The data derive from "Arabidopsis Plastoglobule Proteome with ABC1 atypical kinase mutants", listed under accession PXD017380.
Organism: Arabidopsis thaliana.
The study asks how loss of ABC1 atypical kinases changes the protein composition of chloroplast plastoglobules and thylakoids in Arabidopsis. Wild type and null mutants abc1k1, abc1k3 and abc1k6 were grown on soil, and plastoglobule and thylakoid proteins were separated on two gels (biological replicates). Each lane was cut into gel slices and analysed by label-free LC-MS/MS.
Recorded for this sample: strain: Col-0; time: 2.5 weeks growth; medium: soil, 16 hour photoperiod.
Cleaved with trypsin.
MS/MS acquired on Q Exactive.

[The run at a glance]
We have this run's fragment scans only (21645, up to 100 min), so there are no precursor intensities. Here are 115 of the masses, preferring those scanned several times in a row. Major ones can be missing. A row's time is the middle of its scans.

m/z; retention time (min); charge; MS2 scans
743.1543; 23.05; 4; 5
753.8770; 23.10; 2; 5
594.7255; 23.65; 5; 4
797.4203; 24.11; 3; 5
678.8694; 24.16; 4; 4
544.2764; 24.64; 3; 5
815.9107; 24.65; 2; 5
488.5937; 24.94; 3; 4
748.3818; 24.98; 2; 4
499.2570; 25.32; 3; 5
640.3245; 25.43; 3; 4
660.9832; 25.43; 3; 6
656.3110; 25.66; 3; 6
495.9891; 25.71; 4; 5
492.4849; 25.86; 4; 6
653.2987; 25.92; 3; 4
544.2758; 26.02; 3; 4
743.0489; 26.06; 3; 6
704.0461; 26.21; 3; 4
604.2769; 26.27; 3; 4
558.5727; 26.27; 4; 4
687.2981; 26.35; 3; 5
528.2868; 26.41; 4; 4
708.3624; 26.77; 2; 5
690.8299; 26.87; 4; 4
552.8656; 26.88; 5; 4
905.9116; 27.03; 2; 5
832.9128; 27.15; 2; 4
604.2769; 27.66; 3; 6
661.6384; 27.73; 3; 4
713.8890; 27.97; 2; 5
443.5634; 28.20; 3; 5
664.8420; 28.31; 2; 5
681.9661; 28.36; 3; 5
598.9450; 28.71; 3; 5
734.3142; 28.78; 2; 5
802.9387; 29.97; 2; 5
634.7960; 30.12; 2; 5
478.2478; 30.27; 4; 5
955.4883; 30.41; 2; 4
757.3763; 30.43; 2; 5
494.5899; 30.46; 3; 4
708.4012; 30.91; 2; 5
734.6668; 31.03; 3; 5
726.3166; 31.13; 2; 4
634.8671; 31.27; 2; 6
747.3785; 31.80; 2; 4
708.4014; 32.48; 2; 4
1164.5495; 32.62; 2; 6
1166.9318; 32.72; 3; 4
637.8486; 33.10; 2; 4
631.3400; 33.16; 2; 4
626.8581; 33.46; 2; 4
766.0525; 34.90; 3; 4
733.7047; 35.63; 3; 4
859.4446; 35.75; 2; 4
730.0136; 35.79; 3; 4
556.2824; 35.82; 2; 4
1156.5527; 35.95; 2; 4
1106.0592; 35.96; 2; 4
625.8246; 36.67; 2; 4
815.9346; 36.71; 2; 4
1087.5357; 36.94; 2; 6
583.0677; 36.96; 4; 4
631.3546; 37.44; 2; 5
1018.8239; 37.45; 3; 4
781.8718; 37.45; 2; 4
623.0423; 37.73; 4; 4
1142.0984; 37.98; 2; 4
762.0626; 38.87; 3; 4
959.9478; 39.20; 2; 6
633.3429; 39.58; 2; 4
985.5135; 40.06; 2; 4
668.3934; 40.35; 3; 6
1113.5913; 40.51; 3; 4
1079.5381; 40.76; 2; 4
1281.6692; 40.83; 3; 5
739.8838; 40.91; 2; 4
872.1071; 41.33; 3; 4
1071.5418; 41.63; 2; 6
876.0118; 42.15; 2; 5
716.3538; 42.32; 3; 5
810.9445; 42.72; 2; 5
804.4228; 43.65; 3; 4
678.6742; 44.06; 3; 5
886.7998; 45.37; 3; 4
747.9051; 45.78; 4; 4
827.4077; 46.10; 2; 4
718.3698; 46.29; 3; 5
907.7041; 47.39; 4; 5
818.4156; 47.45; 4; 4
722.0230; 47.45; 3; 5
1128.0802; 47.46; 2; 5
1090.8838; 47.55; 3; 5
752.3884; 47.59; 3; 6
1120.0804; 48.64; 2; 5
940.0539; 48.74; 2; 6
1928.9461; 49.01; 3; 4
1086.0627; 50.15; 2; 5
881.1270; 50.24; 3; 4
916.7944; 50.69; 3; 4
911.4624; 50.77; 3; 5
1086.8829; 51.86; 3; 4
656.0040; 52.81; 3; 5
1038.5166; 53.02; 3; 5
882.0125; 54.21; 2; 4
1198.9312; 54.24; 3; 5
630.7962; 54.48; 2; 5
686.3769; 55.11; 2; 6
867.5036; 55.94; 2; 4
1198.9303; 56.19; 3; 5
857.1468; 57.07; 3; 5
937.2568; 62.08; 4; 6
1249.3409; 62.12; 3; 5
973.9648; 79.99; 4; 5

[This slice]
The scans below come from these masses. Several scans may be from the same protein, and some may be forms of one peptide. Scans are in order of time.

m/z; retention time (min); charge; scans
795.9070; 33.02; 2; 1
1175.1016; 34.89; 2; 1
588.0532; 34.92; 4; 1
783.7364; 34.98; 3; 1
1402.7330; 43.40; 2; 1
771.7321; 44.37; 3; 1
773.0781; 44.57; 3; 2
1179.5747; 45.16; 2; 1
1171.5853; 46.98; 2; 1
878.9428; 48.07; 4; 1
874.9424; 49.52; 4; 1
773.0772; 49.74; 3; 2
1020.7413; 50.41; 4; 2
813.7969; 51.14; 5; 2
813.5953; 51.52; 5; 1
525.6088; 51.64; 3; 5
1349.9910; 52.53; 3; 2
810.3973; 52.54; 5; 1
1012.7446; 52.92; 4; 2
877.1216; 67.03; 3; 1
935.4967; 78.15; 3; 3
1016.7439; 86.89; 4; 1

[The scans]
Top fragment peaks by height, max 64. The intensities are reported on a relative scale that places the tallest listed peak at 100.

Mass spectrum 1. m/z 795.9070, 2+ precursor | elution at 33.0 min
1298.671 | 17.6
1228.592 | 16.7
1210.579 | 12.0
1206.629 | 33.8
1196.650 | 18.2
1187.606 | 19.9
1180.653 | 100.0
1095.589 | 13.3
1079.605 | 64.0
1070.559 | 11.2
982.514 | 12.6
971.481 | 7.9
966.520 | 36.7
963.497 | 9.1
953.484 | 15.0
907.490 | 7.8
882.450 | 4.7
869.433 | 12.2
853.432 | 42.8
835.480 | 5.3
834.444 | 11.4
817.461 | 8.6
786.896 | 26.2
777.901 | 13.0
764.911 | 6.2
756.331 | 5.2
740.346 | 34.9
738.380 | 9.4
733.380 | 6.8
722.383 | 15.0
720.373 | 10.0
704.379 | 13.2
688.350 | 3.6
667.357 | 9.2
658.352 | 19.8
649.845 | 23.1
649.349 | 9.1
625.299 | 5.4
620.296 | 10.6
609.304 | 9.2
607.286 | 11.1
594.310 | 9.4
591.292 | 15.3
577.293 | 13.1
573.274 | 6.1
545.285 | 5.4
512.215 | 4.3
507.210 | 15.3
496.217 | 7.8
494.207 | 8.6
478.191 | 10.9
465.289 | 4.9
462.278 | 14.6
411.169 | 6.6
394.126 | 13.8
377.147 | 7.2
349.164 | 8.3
Candidates, best first:
1) EQH(+15.99)TLIIYDDLSK (90%)
Source protein: ATP synthase subunit alpha, chloroplastic (atpA, P56757)
Marked peaks:
ion	m/z
int. YDD	394.126
b3	411.169
b4-H2O	494.207
int. IYDD	507.210
b4	512.215
y5	577.293
b5-H2O	607.286
b5	625.299
y11-H2O^2	658.352
y11^2	667.357
b6-H2O	720.373
y12-H2O^2	722.383
b6	738.380
y6	740.346
prec-H2O^2	786.896
b7-NH3	834.444
y7	853.432
y8	966.520
y9	1079.605
y10	1180.653

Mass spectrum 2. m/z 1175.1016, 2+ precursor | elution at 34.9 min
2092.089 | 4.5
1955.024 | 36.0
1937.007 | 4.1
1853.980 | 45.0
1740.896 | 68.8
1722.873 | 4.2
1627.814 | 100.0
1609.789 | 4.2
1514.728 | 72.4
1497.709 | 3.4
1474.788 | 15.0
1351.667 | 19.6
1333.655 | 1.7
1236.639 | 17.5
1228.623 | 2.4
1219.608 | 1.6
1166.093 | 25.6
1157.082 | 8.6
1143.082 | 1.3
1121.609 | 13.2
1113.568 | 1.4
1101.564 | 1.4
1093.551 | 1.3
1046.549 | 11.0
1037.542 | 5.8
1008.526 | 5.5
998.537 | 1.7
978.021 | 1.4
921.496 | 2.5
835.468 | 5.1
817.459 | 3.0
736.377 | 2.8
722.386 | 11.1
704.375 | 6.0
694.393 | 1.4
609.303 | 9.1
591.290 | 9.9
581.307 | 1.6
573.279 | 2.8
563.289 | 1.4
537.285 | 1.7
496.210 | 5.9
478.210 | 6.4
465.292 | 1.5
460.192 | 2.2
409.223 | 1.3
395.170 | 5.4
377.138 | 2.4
Candidates, best first:
1) EQHTLIIYDDLSK(+57.02)QAQAYR (90%)
Source protein: ATP synthase subunit alpha, chloroplastic (atpA, P56757)
Marked peaks:
ion	m/z
b3	395.170
y3	409.223
b4-H2O	478.210
y4	537.285
a5	581.307
b5-H2O	591.290
b5	609.303
a6	694.393
b6-H2O	704.375
b6	722.386
y6	736.377
b7-H2O	817.459
b7	835.468
y7	921.496
y16^2	978.021
b8	998.537
y8	1008.526
y17-H2O^2	1037.542
y17^2	1046.549
y18-H2O^2	1101.564
b9	1113.568
y9	1121.609
prec-H2O^2	1166.093
y10-NH3	1219.608
y10	1236.639
y11-H2O	1333.655
y11	1351.667
y12-NH3	1497.709
y12	1514.728
y13-H2O	1609.789
y13	1627.814
y14-H2O	1722.873
y14	1740.896
y15	1853.980
y16-H2O	1937.007
y16	1955.024
y17	2092.089

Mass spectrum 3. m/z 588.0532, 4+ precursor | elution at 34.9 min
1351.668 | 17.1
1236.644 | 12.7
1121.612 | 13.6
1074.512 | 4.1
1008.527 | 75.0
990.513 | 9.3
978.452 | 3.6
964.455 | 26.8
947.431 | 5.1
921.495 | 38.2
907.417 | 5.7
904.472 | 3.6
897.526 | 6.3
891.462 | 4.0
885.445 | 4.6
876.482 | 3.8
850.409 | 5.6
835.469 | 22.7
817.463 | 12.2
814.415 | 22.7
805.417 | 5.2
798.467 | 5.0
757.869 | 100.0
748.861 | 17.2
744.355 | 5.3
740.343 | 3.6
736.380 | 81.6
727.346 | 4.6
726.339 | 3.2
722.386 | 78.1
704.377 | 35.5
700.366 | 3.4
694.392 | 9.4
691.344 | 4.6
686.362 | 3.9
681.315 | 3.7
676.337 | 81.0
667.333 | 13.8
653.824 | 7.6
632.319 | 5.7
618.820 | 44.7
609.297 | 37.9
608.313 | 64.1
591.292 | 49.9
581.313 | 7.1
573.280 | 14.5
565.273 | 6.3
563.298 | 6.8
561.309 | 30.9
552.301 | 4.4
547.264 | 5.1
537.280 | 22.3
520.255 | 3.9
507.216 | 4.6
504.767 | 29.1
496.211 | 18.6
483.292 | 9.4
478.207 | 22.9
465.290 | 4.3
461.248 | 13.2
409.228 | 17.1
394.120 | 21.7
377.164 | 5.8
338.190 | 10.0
The same neutral mass as scan 2, in a different charge state and at about the same time. The peaks in common include scan 2's b7, y4, y6, y7, y8, y9, y10 and y11.
Candidates, best first:
1) EQHTLIIYDDLSK(+57.02)QAQAYR (90%)
Source protein: ATP synthase subunit alpha, chloroplastic (atpA, P56757)
Marked peaks:
ion	m/z
y7^2	461.248
b4-H2O	478.207
y8^2	504.767
y4-NH3	520.255
y4	537.280
y9-H2O^2	552.301
y9^2	561.309
b5-H2O	591.292
y5	608.313
b5	609.297
y10^2	618.820
y11-H2O^2	667.333
y11^2	676.337
a6	694.392
b6-H2O	704.377
b6	722.386
y6	736.380
y12-H2O^2	748.861
y12^2	757.869
y13^2	814.415
b7-H2O	817.463
b7	835.469
y7-NH3	904.472
y7	921.495
y8-H2O	990.513
y8	1008.527
y9	1121.612
y10	1236.644
y11	1351.668

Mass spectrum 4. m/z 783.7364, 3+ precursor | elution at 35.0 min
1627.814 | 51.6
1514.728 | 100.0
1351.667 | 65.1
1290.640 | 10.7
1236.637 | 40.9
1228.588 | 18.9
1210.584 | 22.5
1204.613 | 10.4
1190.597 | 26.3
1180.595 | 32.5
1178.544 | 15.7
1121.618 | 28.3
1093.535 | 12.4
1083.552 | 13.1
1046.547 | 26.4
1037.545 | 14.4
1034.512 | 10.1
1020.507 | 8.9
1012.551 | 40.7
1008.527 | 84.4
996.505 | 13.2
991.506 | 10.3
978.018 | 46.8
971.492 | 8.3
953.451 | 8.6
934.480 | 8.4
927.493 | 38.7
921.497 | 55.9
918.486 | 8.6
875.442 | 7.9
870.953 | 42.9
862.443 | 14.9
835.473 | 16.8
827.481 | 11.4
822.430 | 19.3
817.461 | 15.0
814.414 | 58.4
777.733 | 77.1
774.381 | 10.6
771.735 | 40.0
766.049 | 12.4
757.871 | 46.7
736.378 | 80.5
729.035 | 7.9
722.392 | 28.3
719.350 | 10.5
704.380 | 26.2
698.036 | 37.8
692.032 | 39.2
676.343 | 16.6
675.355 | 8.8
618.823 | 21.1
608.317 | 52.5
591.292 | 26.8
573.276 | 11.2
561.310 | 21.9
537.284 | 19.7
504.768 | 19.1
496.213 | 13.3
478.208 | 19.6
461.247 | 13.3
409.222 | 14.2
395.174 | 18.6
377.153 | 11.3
Same neutral mass as scan 2, in a different charge state and at about the same time. Shared peaks include scan 2's y8, y9, y10, y11, y12, y13, y16^2 and y17^2.
Candidates, best first:
1) EQHTLIIYDDLSK(+57.02)QAQAYR (90%)
Source protein: ATP synthase subunit alpha, chloroplastic (atpA, P56757)
Marked peaks:
ion	m/z
b3-H2O	377.153
b3	395.174
y3	409.222
y7^2	461.247
b4-H2O	478.208
b4	496.213
y8^2	504.768
y4	537.284
y9^2	561.310
b5-H2O	591.292
y5	608.317
y10^2	618.823
y11^2	676.343
y17^3	698.036
b6-H2O	704.380
y6-NH3	719.350
b6	722.392
y6	736.378
y12^2	757.871
prec-H2O^3	777.733
y13^2	814.414
b7-H2O	817.461
b7	835.473
b14-H2O^2	862.443
y14^2	870.953
y15-H2O^2	918.486
y7	921.497
y15^2	927.493
y16^2	978.018
y8-NH3	991.506
y8	1008.527
y17-H2O^2	1037.545
y17^2	1046.547
y9	1121.618
b10-H2O	1210.584
b10	1228.588
y10	1236.637
y11	1351.667
y12	1514.728
y13	1627.814

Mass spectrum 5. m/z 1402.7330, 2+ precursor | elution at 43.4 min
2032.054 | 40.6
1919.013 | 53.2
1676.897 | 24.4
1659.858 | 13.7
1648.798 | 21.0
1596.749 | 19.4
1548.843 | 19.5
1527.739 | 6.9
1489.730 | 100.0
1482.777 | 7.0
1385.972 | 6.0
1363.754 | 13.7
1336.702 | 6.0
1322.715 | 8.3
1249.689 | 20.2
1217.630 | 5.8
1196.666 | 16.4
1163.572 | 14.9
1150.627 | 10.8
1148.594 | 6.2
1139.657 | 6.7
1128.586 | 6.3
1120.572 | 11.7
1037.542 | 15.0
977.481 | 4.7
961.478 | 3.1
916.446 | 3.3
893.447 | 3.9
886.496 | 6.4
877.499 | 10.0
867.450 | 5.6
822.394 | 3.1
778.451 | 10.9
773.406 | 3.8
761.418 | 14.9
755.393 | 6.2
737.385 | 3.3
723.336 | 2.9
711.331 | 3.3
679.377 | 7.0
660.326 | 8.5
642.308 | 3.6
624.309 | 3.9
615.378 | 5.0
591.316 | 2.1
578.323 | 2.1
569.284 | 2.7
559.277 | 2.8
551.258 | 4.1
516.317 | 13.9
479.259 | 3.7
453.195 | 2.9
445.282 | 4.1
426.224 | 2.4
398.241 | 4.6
Candidates, best first:
1) TAVATDTILNQQGQNVIC(+57.02)VYVAIGQK (90%)
Source protein: ATP synthase subunit alpha, chloroplastic (atpA, P56757)
Marked peaks:
ion	m/z
y4	445.282
y5	516.317
b6	559.277
y6	615.378
b7-H2O	642.308
b7	660.326
b8-H2O	755.393
y7-NH3	761.418
b8	773.406
y7	778.451
y8	877.499
b9	886.496
y9	1037.542
b11	1128.586
y10	1150.627
y11	1249.689
y12	1363.754
y14	1548.843
y15-NH3	1659.858
y15	1676.897
y17	1919.013
y18	2032.054

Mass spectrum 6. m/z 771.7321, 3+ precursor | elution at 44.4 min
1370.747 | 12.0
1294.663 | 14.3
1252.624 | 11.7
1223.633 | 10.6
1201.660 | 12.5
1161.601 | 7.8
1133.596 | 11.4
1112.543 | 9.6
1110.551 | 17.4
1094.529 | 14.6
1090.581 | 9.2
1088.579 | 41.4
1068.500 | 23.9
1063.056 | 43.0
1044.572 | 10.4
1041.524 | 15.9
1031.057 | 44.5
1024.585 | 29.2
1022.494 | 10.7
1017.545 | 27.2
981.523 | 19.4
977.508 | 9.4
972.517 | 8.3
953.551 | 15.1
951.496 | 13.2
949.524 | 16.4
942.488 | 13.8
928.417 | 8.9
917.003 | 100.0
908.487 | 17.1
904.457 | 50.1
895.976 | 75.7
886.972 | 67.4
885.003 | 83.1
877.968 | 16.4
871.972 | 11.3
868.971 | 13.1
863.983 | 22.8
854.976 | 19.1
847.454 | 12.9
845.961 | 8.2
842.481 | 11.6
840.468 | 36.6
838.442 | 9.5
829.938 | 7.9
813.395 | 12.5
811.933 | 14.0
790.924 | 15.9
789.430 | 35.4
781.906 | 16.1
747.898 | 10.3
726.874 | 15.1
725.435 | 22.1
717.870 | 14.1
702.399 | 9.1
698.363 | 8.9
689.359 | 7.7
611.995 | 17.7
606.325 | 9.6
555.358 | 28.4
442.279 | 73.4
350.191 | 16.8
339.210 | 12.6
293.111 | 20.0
Candidates, best first:
1) SVYEPLQTGLIAIDSM(+15.99)IPIGR with an aluminium ion in place of three protons (+23.958 Da) (unlocalised) (40%)
Source protein: ATP synthase subunit alpha, chloroplastic (atpA, P56757), if the peptide is right
Marked peaks:
ion	m/z
y4	442.279
y5	555.358
b6	689.359
y13^2	698.363
y6	702.399
y7-CH4SO	725.435
y7	789.430
y8	928.417
y9-CH4SO	977.508
b10	1088.579
y10-H2O	1094.529
y10	1112.543
b11	1201.660

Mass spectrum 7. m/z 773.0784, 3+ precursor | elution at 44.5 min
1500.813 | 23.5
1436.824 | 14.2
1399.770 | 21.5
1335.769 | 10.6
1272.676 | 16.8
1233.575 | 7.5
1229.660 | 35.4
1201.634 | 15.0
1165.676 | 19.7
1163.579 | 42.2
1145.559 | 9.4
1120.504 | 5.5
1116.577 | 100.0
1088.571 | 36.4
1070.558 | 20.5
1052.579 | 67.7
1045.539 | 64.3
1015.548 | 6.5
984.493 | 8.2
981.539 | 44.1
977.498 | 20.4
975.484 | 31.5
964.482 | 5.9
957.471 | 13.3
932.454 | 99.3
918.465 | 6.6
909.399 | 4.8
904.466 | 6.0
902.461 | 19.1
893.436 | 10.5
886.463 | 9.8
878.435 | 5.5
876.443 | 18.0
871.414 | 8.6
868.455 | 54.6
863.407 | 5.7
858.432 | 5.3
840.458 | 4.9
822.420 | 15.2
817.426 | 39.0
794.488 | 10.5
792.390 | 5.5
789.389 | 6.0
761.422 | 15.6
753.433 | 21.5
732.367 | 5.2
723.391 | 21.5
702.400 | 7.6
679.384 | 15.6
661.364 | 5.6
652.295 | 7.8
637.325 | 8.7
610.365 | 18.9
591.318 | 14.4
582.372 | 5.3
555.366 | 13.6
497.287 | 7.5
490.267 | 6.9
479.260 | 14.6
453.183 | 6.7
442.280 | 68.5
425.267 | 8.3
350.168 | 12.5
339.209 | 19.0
Candidates, best first:
1) SVYEPLQTGLIAIDS(+27.99)M(+15.99)IPIGR (90%)
Source protein: ATP synthase subunit alpha, chloroplastic (atpA, P56757)
Marked peaks:
ion	m/z
b3	350.168
y4	442.280
y5	555.366
y6	702.400
y7-CH4SO	753.433
y7	817.426
y8-CH4SO	868.455
b8	918.465
y8	932.454
b9-H2O	957.471
b9	975.484
y9-CH4SO	981.539
y9	1045.539
y10-CH4SO	1052.579
b10-H2O	1070.558
b10	1088.571
y10	1116.577
y11	1229.660
b12	1272.676
y13-CH4SO	1335.769
y13	1399.770
y14-CH4SO	1436.824
b14	1500.813

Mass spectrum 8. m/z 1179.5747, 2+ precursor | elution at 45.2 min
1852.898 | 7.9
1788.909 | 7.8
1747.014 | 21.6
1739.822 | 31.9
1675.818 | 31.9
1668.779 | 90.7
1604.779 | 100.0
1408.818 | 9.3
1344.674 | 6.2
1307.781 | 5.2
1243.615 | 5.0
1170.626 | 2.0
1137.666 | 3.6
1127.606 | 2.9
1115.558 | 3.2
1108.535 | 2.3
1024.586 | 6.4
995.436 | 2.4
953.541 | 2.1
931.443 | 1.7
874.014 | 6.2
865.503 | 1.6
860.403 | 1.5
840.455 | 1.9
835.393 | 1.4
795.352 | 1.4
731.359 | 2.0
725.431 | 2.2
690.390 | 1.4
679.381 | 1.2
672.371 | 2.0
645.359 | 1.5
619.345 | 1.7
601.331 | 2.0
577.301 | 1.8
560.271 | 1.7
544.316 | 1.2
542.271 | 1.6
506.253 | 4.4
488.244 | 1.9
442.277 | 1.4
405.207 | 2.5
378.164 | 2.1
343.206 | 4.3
Candidates, best first:
1) TLQYLAPYTGAALAEYFM(+15.99)YR (85%)
Source protein: ATP synthase subunit alpha, chloroplastic (atpA, P56757)
Marked peaks:
ion	m/z
b4-H2O	488.244
b4	506.253
b5-H2O	601.331
b5	619.345
b6-H2O	672.371
b6	690.390
y5-CH4SO	731.359
y5	795.352
y6-CH4SO	860.403
y7	995.436
y8	1108.535
y9-CH4SO	1115.558
y11-CH4SO	1243.615
y14-CH4SO	1604.779
y14	1668.779
y15-CH4SO	1675.818
y15	1739.822
y16-CH4SO	1788.909
y16	1852.898

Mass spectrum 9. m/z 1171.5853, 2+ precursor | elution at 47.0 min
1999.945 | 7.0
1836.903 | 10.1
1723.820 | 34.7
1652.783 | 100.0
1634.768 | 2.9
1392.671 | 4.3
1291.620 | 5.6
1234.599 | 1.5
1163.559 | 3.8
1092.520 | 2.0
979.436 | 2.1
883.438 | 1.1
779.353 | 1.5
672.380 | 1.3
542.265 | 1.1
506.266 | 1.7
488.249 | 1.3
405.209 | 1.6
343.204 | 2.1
Relative to scan 8, this peptide measures about 15.98 Da lighter. The peaks in common include scan 8's b4. Moved by the same mass: scan 8's y7 to 979.436, y14 to 1652.783, y15 to 1723.820, y16 to 1836.903.
Candidates, best first:
1) TLQYLAPYTGAALAEYFMYR (99%)
Source protein: ATP synthase subunit alpha, chloroplastic (atpA, P56757)
Marked peaks:
ion	m/z
b4-H2O	488.249
b4	506.266
b6-H2O	672.380
y5	779.353
y7	979.436
y8	1092.520
y9	1163.559
y10	1234.599
y11	1291.620
y12	1392.671
y14-H2O	1634.768
y14	1652.783
y15	1723.820
y16	1836.903

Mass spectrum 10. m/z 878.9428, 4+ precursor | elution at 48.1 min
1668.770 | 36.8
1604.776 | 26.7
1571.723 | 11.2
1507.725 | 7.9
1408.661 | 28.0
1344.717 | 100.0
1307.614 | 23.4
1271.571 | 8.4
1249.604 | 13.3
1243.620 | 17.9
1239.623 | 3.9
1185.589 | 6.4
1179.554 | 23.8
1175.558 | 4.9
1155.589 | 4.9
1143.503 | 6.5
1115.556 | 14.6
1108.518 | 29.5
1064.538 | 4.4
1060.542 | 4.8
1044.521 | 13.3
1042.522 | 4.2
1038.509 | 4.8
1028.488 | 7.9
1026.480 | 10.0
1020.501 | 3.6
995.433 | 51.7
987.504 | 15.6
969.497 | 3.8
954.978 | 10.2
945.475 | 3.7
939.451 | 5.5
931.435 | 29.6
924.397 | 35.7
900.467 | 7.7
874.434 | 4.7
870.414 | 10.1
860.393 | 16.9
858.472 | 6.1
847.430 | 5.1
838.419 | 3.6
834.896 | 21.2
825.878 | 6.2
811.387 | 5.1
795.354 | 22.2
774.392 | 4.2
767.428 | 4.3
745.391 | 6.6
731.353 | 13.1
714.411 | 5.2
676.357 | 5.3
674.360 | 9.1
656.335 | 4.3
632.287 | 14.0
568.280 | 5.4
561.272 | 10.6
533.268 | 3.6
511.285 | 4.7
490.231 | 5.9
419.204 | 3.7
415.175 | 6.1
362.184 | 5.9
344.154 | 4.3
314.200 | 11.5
Compared with scan 8, this peptide measures about 1154.61 Da heavier. Shared peaks include scan 8's y5, y7, y8 and y14.
Candidates, best first:
1) TIVVAETADSPATLQYLAPYTGAALAEYFM(+15.99)YR (90%)
Source protein: ATP synthase subunit alpha, chloroplastic (atpA, P56757)
Marked peaks:
ion	m/z
int. PYTGA	490.231
int. PYTGAA	561.272
y4	632.287
b7	714.411
y5-CH4SO	731.353
b8-H2O	767.428
y5	795.354
y14-H2O^2	825.878
y14^2	834.896
y6-CH4SO	860.393
y15^2	870.414
prec-H2O^4	874.434
b9	900.467
y6	924.397
y7-CH4SO	931.435
b10-H2O	969.497
b10	987.504
y7	995.433
y8-CH4SO	1044.521
y8	1108.518
y9-CH4SO	1115.556
b12	1155.589
y9	1179.554
y11-CH4SO	1243.620
y11	1307.614
y12	1408.661
y13-CH4SO	1507.725
y13	1571.723
y14-CH4SO	1604.776
y14	1668.770

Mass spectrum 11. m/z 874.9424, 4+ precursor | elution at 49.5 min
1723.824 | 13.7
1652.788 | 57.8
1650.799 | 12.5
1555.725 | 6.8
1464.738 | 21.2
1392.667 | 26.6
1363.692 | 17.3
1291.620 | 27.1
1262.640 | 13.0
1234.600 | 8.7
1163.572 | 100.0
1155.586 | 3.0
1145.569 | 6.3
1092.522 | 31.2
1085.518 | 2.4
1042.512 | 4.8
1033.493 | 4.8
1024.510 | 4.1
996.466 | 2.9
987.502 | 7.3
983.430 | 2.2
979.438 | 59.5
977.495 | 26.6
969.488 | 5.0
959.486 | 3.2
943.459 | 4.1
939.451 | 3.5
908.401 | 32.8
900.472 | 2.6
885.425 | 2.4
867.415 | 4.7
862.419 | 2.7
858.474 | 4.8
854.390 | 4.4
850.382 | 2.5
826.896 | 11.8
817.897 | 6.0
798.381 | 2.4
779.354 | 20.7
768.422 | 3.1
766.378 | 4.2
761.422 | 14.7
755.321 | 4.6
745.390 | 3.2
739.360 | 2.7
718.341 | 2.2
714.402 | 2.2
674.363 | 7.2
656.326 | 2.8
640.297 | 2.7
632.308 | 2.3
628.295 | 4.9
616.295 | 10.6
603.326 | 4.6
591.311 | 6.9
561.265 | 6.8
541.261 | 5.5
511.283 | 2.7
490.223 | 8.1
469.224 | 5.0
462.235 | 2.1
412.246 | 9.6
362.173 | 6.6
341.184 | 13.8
Compared with scan 10, the neutral mass is about 16.00 Da lighter. Recurring here: that scan's b7, b9, b10 and b12. Shifted by that mass: that scan's y4 to 616.295, y5 to 779.354, y6 to 908.401, y7 to 979.438, y8 to 1092.522.
Candidates, best first:
1) TIVVAETADSPATLQYLAPYTGAALAEYFMYR (99%)
Source protein: ATP synthase subunit alpha, chloroplastic (atpA, P56757)
Marked peaks:
ion	m/z
int. PYT	362.173
y3	469.224
y7^2	490.223
int. PYTGAA	561.265
y4	616.295
b7	714.402
y5	779.354
y14-H2O^2	817.897
y14^2	826.896
y15^2	862.419
b9	900.472
y6	908.401
b10-H2O	969.488
y7	979.438
b10	987.502
y8	1092.522
b12	1155.586
y9	1163.572
y10	1234.600
y11	1291.620
y12	1392.667
y13	1555.725
y14	1652.788
y15	1723.824

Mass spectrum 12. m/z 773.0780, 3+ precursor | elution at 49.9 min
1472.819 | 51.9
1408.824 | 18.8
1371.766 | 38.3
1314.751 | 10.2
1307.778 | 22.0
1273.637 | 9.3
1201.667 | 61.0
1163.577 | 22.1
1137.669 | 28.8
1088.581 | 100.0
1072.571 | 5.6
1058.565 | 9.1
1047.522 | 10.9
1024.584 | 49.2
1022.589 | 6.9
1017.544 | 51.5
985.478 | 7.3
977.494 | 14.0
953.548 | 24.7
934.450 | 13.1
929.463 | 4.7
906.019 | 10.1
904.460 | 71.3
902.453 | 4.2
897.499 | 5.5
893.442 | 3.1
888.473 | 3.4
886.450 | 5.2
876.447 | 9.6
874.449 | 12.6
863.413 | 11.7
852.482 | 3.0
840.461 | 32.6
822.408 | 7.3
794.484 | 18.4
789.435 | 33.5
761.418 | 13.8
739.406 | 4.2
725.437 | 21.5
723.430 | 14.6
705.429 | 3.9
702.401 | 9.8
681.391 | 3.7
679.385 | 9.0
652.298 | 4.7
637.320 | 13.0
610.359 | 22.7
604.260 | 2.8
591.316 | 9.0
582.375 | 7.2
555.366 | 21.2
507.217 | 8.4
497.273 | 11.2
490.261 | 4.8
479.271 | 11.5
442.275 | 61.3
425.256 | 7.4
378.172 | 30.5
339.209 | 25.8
Same precursor as scan 7, but 5 min later. A modification may sit on another residue here, which would move the fragments between the two sites. The peaks in common include scan 7's y4, y5 and y6.
Candidates, best first:
1) S(+27.99)VYEPLQTGLIAIDSM(+15.99)IPIGR (70%)
2) (+27.99)-SVYEPLQTGLIAIDSM(+15.99)IPIGR (10%)
Source protein: ATP synthase subunit alpha, chloroplastic (atpA, P56757)
Marked peaks for the leading candidate:
ion	m/z
b3	378.172
y4-NH3	425.256
y4	442.275
int. PLQTG	497.273
b4	507.217
y5	555.366
b5	604.260
int. PLQTGL	610.359
y6	702.401
y7-CH4SO	725.437
y7	789.435
y8-CH4SO	840.461
y8-H2O	886.450
y17-NH3^2	897.499
y8	904.460
y17^2	906.019
y9-CH4SO	953.548
b9-H2O	985.478
y9	1017.544
y10-CH4SO	1024.584
y10	1088.581
y11-CH4SO	1137.669
y11	1201.667
y13-CH4SO	1307.778
y12	1314.751
y13	1371.766
y14-CH4SO	1408.824
y14	1472.819

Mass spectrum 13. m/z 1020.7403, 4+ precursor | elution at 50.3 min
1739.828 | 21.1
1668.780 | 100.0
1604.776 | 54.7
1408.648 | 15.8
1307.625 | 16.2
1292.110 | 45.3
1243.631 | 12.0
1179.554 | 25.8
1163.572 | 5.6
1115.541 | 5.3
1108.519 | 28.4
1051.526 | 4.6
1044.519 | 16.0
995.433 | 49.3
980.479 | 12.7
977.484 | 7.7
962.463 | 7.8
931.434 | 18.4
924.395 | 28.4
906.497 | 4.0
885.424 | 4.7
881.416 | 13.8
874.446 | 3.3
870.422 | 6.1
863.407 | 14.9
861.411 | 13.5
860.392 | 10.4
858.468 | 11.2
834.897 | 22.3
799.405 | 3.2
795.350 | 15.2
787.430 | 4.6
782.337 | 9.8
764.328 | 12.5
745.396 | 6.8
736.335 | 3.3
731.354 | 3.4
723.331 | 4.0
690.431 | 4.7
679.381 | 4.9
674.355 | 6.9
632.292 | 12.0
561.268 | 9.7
Compared with scan 10, this peptide measures about 567.19 Da heavier. The peaks in common include that scan's y7, y8, y9, y11, y12, y14, y14^2 and y15^2.
Candidates, best first:
1) GAM(+15.99)EYTIVVAETADSPATLQYLAPYTGAALAEYFM(+15.99)YR (90%)
Source protein: ATP synthase subunit alpha, chloroplastic (atpA, P56757)
Marked peaks:
ion	m/z
int. PYTGAA	561.268
y4	632.292
int. PATLQY	674.355
y5-CH4SO	731.354
b7-H2O	764.328
b7	782.337
y5	795.350
y14^2	834.897
y6-CH4SO	860.392
y15-H2O^2	861.411
b8-H2O	863.407
y15^2	870.422
b8	881.416
y6	924.395
y7-CH4SO	931.434
b9-H2O	962.463
b9	980.479
y7	995.433
y8-CH4SO	1044.519
b10	1051.526
y8	1108.519
y9	1179.554
y11	1307.625
y12	1408.648
y14-CH4SO	1604.776
y14	1668.780
y15	1739.828

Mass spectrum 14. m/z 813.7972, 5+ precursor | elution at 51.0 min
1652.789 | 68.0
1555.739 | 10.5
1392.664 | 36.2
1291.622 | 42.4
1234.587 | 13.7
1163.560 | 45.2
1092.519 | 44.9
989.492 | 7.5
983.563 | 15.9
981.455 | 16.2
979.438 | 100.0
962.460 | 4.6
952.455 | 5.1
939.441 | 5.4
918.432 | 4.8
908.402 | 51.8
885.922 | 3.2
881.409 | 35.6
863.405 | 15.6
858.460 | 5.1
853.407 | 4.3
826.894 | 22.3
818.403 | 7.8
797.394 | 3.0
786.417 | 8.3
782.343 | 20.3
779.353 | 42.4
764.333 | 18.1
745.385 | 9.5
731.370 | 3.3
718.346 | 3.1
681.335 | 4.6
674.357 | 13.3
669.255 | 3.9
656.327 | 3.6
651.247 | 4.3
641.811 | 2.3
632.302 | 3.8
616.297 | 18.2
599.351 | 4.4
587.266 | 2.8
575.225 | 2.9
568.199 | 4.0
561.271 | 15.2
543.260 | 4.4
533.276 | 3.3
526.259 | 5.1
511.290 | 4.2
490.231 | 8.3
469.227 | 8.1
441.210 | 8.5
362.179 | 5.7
Candidates, best first:
1) GAM(+15.99)EYTIVVAETADSPATLQYLAPYTGAALAEYFMYR selected as M+1 (90%)
Source protein: ATP synthase subunit alpha, chloroplastic (atpA, P56757)
Marked peaks:
ion	m/z
y3	469.227
int. PYTGA	490.231
int. PATLQ	511.290
int. PYTGAA	561.271
b5	568.199
y4	616.297
b6-H2O	651.247
b6	669.255
int. PATLQY	674.357
b7-CH4SO	718.346
b7-H2O	764.333
y5	779.353
b7	782.343
y14^2	826.894
y15-H2O^2	853.407
b8-H2O	863.405
b8	881.409
y6	908.402
b9-H2O	962.460
y7	979.438
y8	1092.519
y9	1163.560
y10	1234.587
y11	1291.622
y12	1392.664
y13	1555.739
y14	1652.789

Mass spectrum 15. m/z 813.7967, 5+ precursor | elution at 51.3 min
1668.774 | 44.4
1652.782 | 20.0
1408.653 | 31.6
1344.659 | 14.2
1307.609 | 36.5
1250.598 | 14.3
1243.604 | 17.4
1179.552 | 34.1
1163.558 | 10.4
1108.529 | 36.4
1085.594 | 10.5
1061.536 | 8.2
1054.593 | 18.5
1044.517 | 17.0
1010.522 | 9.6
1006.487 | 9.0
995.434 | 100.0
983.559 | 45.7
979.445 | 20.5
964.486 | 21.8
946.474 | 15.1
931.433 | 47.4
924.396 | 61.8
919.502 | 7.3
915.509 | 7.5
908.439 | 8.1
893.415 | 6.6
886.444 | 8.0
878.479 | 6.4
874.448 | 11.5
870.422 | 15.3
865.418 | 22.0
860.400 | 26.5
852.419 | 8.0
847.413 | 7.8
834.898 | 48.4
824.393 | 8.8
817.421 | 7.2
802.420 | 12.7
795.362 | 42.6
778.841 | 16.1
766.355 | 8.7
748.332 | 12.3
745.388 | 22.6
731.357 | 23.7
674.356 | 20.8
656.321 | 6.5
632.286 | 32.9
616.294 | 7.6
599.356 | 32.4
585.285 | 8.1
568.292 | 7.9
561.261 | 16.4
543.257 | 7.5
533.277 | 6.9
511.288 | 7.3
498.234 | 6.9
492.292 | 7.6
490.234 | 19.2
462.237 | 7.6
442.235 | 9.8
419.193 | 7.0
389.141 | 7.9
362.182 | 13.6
Candidates, best first:
1) GAMEYTIVVAETADSPATLQYLAPYTGAALAEYFM(+15.99)YR selected as M+1 (90%)
Source protein: ATP synthase subunit alpha, chloroplastic (atpA, P56757)
Marked peaks:
ion	m/z
int. PYTG	419.193
int. PYTGA	490.234
int. PATLQ	511.288
y4-CH4SO	568.292
y4	632.286
int. PATLQY	674.356
y5-CH4SO	731.357
b7-H2O	748.332
b7	766.355
y5	795.362
y14^2	834.898
b8-H2O	847.413
y6-CH4SO	860.400
b8	865.418
y15^2	870.422
y6	924.396
y7-CH4SO	931.433
b9-H2O	946.474
b9	964.486
y7	995.434
y8-CH4SO	1044.517
y8	1108.529
y9	1179.552
y10	1250.598
y11	1307.609
y12-CH4SO	1344.659
y12	1408.653
y14	1668.774

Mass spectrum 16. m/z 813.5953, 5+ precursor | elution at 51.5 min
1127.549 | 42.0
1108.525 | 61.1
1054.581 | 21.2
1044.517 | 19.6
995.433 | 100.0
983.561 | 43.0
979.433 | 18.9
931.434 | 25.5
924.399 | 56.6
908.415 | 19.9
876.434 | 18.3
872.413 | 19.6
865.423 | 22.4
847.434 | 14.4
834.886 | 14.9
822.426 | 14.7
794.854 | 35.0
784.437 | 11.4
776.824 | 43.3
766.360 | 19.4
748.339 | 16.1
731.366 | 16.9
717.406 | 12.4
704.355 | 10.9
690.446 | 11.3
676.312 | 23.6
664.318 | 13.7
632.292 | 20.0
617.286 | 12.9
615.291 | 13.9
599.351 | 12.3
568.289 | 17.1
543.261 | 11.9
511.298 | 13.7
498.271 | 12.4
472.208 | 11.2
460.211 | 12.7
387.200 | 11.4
Relative to scan 13, the neutral mass is about 15.99 Da lighter. Shared peaks include scan 13's y4, y6, y7, y8 and y14^2. Moved by the same mass: that scan's b7 to 766.360, b8 to 865.423.
Candidates, best first:
1) GAMEYTIVVAETADSPATLQYLAPYTGAALAEYFM(+15.99)YR (60%)
Source protein: ATP synthase subunit alpha, chloroplastic (atpA, P56757), if the peptide is right
Marked peaks:
ion	m/z
y4-CH4SO	568.289
y10-NH3^2	617.286
y4	632.292
b7-H2O	748.339
b7	766.360
y14^2	834.886
b8	865.423
y6	924.399
y7-CH4SO	931.434
y7	995.433
y8-CH4SO	1044.517
y8	1108.525

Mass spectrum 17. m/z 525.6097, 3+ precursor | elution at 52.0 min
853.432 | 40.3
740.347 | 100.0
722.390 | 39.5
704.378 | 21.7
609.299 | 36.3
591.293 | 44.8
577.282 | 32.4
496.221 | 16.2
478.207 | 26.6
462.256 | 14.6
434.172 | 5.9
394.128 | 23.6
Relative to scan 1, the neutral mass is about 15.99 Da lighter. Recurring here: scan 1's y5, y6 and y7. Shifted by that mass: that scan's b4 to 496.221, b5 to 609.299, b6 to 722.390.
Candidates, best first:
1) EQHTLIIYDDLSK (99%)
Source protein: ATP synthase subunit alpha, chloroplastic (atpA, P56757)
Marked peaks:
ion	m/z
int. YDD	394.128
y4	462.256
b4-H2O	478.207
b4	496.221
y5	577.282
b5-H2O	591.293
b5	609.299
b6-H2O	704.378
b6	722.390
y6	740.347
y7	853.432

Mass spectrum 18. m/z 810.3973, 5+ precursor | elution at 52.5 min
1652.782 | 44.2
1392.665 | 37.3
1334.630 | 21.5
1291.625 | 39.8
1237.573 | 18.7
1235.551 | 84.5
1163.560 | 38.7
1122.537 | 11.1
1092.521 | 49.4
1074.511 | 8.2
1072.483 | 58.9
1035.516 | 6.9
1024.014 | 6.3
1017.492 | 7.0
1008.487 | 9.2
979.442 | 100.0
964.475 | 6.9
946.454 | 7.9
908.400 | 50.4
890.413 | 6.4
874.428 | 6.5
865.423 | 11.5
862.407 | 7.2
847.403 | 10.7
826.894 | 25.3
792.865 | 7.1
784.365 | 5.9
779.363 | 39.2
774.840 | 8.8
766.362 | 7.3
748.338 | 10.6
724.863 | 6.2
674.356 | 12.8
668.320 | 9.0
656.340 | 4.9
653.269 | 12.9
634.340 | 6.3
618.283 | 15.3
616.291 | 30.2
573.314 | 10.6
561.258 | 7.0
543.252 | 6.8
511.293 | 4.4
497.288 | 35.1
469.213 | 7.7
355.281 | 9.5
Against scan 11, this peptide measures about 551.21 Da heavier. Recurring here: scan 11's y7, y8, y9, y11, y12, y14, y14^2 and y15^2.
Candidates, best first:
1) GAMEYTIVVAETADSPATLQYLAPYTGAALAEYFMYR (90%)
Source protein: ATP synthase subunit alpha, chloroplastic (atpA, P56757)
Marked peaks:
ion	m/z
y4	616.291
b6	653.269
int. PATLQY	674.356
b7-H2O	748.338
y5	779.363
y14^2	826.894
b8-H2O	847.403
y15^2	862.407
b8	865.423
y6	908.400
b9-H2O	946.454
b9	964.475
y7	979.442
b10-H2O	1017.492
b10	1035.516
y8-H2O	1074.511
y8	1092.521
y9	1163.560
y11	1291.625
y12	1392.665
y14	1652.782

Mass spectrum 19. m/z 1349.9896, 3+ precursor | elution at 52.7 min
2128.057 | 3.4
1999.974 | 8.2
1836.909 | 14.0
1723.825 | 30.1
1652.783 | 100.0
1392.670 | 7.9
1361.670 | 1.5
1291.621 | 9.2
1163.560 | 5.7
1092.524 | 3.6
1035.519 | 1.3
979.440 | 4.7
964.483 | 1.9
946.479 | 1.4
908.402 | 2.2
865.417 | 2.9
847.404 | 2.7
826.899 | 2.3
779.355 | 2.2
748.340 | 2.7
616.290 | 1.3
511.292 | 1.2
Same neutral mass as scan 18, in a different charge state and at about the same time. The peaks in common include scan 18's y6, y7, y8, y9, y11, y12, y14 and y14^2.
Candidates, best first:
1) GAMEYTIVVAETADSPATLQYLAPYTGAALAEYFMYR (90%)
Source protein: ATP synthase subunit alpha, chloroplastic (atpA, P56757)
Marked peaks:
ion	m/z
int. PATLQ	511.292
y4	616.290
b7-H2O	748.340
y5	779.355
y14^2	826.899
b8-H2O	847.404
b8	865.417
y6	908.402
b9-H2O	946.479
b9	964.483
y7	979.440
b10	1035.519
y8	1092.524
y9	1163.560
y11	1291.621
y12	1392.670
y14	1652.783
y15	1723.825
y16	1836.909
y17	1999.974

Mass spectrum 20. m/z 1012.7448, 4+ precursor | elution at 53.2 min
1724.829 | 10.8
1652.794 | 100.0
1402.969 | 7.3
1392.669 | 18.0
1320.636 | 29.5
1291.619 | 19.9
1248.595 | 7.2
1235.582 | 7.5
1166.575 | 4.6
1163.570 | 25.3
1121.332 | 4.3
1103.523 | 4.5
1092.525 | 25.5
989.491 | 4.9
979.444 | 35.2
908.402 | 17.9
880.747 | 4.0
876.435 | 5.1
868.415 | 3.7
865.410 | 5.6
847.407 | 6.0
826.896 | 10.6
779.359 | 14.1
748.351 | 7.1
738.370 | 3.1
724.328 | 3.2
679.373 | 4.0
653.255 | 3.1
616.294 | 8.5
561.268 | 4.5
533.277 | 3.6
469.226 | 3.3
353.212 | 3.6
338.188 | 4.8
Same neutral mass as scan 18, at another charge. The peaks in common include scan 18's y6, y7, y8, y9, y11, y12, y14 and y14^2.
Candidates, best first:
1) GAMEYTIVVAETADSPATLQYLAPYTGAALAEYFMYR (90%)
Source protein: ATP synthase subunit alpha, chloroplastic (atpA, P56757)
Marked peaks:
ion	m/z
y2	338.188
y3	469.226
int. PYTGAA	561.268
y4	616.294
y5	779.359
y14^2	826.896
b8-H2O	847.407
b8	865.410
y6	908.402
y7	979.444
y8	1092.525
y9	1163.570
y11	1291.619
y12	1392.669
y14	1652.794

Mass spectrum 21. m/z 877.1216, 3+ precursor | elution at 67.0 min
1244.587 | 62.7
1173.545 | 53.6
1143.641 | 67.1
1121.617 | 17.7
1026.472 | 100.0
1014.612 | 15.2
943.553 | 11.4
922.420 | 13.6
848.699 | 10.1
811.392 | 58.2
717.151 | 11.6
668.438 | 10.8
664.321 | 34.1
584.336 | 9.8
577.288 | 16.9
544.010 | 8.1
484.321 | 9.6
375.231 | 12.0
Candidates, best first:
1) LKLELAQFAELEAFSQFSSDLDK (99%)
Source protein: ATP synthase subunit alpha, chloroplastic (atpA, P56757)
Marked peaks:
ion	m/z
y3	375.231
b4	484.321
y5	577.288
y6	664.321
b6	668.438
y7	811.392
y8-NH3	922.420
b8	943.553
b9	1014.612
y9	1026.472
b10	1143.641
y10	1173.545
y11	1244.587

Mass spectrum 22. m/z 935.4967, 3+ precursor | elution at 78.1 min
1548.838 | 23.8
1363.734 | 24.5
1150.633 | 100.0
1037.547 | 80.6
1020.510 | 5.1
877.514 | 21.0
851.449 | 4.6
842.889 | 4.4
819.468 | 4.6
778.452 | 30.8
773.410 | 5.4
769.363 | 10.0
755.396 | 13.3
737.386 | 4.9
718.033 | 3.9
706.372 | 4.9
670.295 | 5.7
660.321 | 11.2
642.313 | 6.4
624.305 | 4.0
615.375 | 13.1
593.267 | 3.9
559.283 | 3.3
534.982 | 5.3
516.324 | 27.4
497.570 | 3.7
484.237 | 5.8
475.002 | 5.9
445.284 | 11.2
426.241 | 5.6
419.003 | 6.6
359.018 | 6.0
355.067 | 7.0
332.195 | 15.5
The same neutral mass as scan 5, in a different charge state, but 35 min later. The peaks in common include that scan's y5, y6, y7, y8, y9, y10, y12 and y14.
Candidates, best first:
1) TAVATDTILNQQGQNVIC(+57.02)VYVAIGQK (90%)
Source protein: ATP synthase subunit alpha, chloroplastic (atpA, P56757)
Marked peaks:
ion	m/z
y3	332.195
b5-H2O	426.241
y4	445.284
y5	516.324
b6	559.283
y6	615.375
b7-H2O	642.313
b7	660.321
b8-H2O	755.396
b8	773.410
y7	778.452
y8	877.514
y9-NH3	1020.510
y9	1037.547
y10	1150.633
y12	1363.734
y14	1548.838

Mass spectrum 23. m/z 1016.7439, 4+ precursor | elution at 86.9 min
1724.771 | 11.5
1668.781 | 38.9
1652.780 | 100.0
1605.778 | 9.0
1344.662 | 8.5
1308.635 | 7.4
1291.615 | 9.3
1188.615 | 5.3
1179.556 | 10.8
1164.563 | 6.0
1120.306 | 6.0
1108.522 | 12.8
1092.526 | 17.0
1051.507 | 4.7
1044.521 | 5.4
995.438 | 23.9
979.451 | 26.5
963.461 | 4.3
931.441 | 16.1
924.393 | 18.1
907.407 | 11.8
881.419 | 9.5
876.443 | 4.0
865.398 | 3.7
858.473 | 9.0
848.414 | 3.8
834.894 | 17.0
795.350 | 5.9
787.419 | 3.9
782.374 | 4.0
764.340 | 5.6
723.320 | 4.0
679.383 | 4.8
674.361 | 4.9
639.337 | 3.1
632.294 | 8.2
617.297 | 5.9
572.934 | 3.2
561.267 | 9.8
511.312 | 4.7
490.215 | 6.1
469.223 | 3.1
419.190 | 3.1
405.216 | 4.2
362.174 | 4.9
Compared with scan 13, the neutral mass is about 15.99 Da lighter. Recurring here: scan 13's y4, y5, y6, y7, y8, y9, y14 and y14^2.
Candidates, best first:
1) GAMEYTIVVAETADSPATLQYLAPYTGAALAEYFM(+15.99)YR (90%)
Source protein: ATP synthase subunit alpha, chloroplastic (atpA, P56757)
Marked peaks:
ion	m/z
int. PYT	362.174
int. LQY	405.216
int. PYTGAA	561.267
y4	632.294
y5	795.350
y14^2	834.894
y6	924.393
y7-CH4SO	931.441
y7	995.438
y8-CH4SO	1044.521
y8	1108.522
b11	1164.563
y9	1179.556
y12-CH4SO	1344.662
y14	1668.781

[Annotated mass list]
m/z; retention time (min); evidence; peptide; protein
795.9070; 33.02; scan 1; EQH(+15.99)TLIIYDDLSK; atpA
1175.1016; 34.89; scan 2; EQHTLIIYDDLSK(+57.02)QAQAYR; atpA
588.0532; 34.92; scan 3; EQHTLIIYDDLSK(+57.02)QAQAYR; atpA
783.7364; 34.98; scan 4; EQHTLIIYDDLSK(+57.02)QAQAYR; atpA
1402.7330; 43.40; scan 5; TAVATDTILNQQGQNVIC(+57.02)VYVAIGQK; atpA
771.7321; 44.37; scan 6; SVYEPLQTGLIAIDSM(+15.99)IPIGR and an aluminium ion in place of three protons (+23.958 Da), position not fixed by the fragments (only a guess); atpA, if the peptide is right
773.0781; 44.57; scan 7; SVYEPLQTGLIAIDS(+27.99)M(+15.99)IPIGR; atpA
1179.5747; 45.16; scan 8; TLQYLAPYTGAALAEYFM(+15.99)YR; atpA
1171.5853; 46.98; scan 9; TLQYLAPYTGAALAEYFMYR; atpA
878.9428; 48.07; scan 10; TIVVAETADSPATLQYLAPYTGAALAEYFM(+15.99)YR; atpA
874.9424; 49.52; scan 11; TIVVAETADSPATLQYLAPYTGAALAEYFMYR; atpA
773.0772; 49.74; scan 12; S(+27.99)VYEPLQTGLIAIDSM(+15.99)IPIGR (site uncertain); atpA
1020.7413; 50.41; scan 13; GAM(+15.99)EYTIVVAETADSPATLQYLAPYTGAALAEYFM(+15.99)YR; atpA
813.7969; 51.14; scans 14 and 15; GAM(+15.99)EYTIVVAETADSPATLQYLAPYTGAALAEYFMYR selected as M+1; atpA
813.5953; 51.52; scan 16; GAMEYTIVVAETADSPATLQYLAPYTGAALAEYFM(+15.99)YR (uncertain); atpA, if the peptide is right
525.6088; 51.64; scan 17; EQHTLIIYDDLSK; atpA
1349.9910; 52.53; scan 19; GAMEYTIVVAETADSPATLQYLAPYTGAALAEYFMYR; atpA
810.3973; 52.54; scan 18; GAMEYTIVVAETADSPATLQYLAPYTGAALAEYFMYR; atpA
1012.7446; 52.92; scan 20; GAMEYTIVVAETADSPATLQYLAPYTGAALAEYFMYR; atpA
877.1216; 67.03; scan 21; LKLELAQFAELEAFSQFSSDLDK; atpA
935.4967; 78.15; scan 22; TAVATDTILNQQGQNVIC(+57.02)VYVAIGQK; atpA
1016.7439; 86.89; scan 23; GAMEYTIVVAETADSPATLQYLAPYTGAALAEYFM(+15.99)YR; atpA

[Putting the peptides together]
- Scans 1, 2, 3, 4, 5, 7, 8, 9, 10, 11, 12, 13, 14, 15, 17, 18, 19, 20, 21, 22 and 23: 8 peptides of ATP synthase subunit alpha, chloroplastic (atpA, P56757). These scans cover residues 142-162, 177-202, 217-272 and 383-405 of its 507 residues. Scans 6 and 16 may belong here too.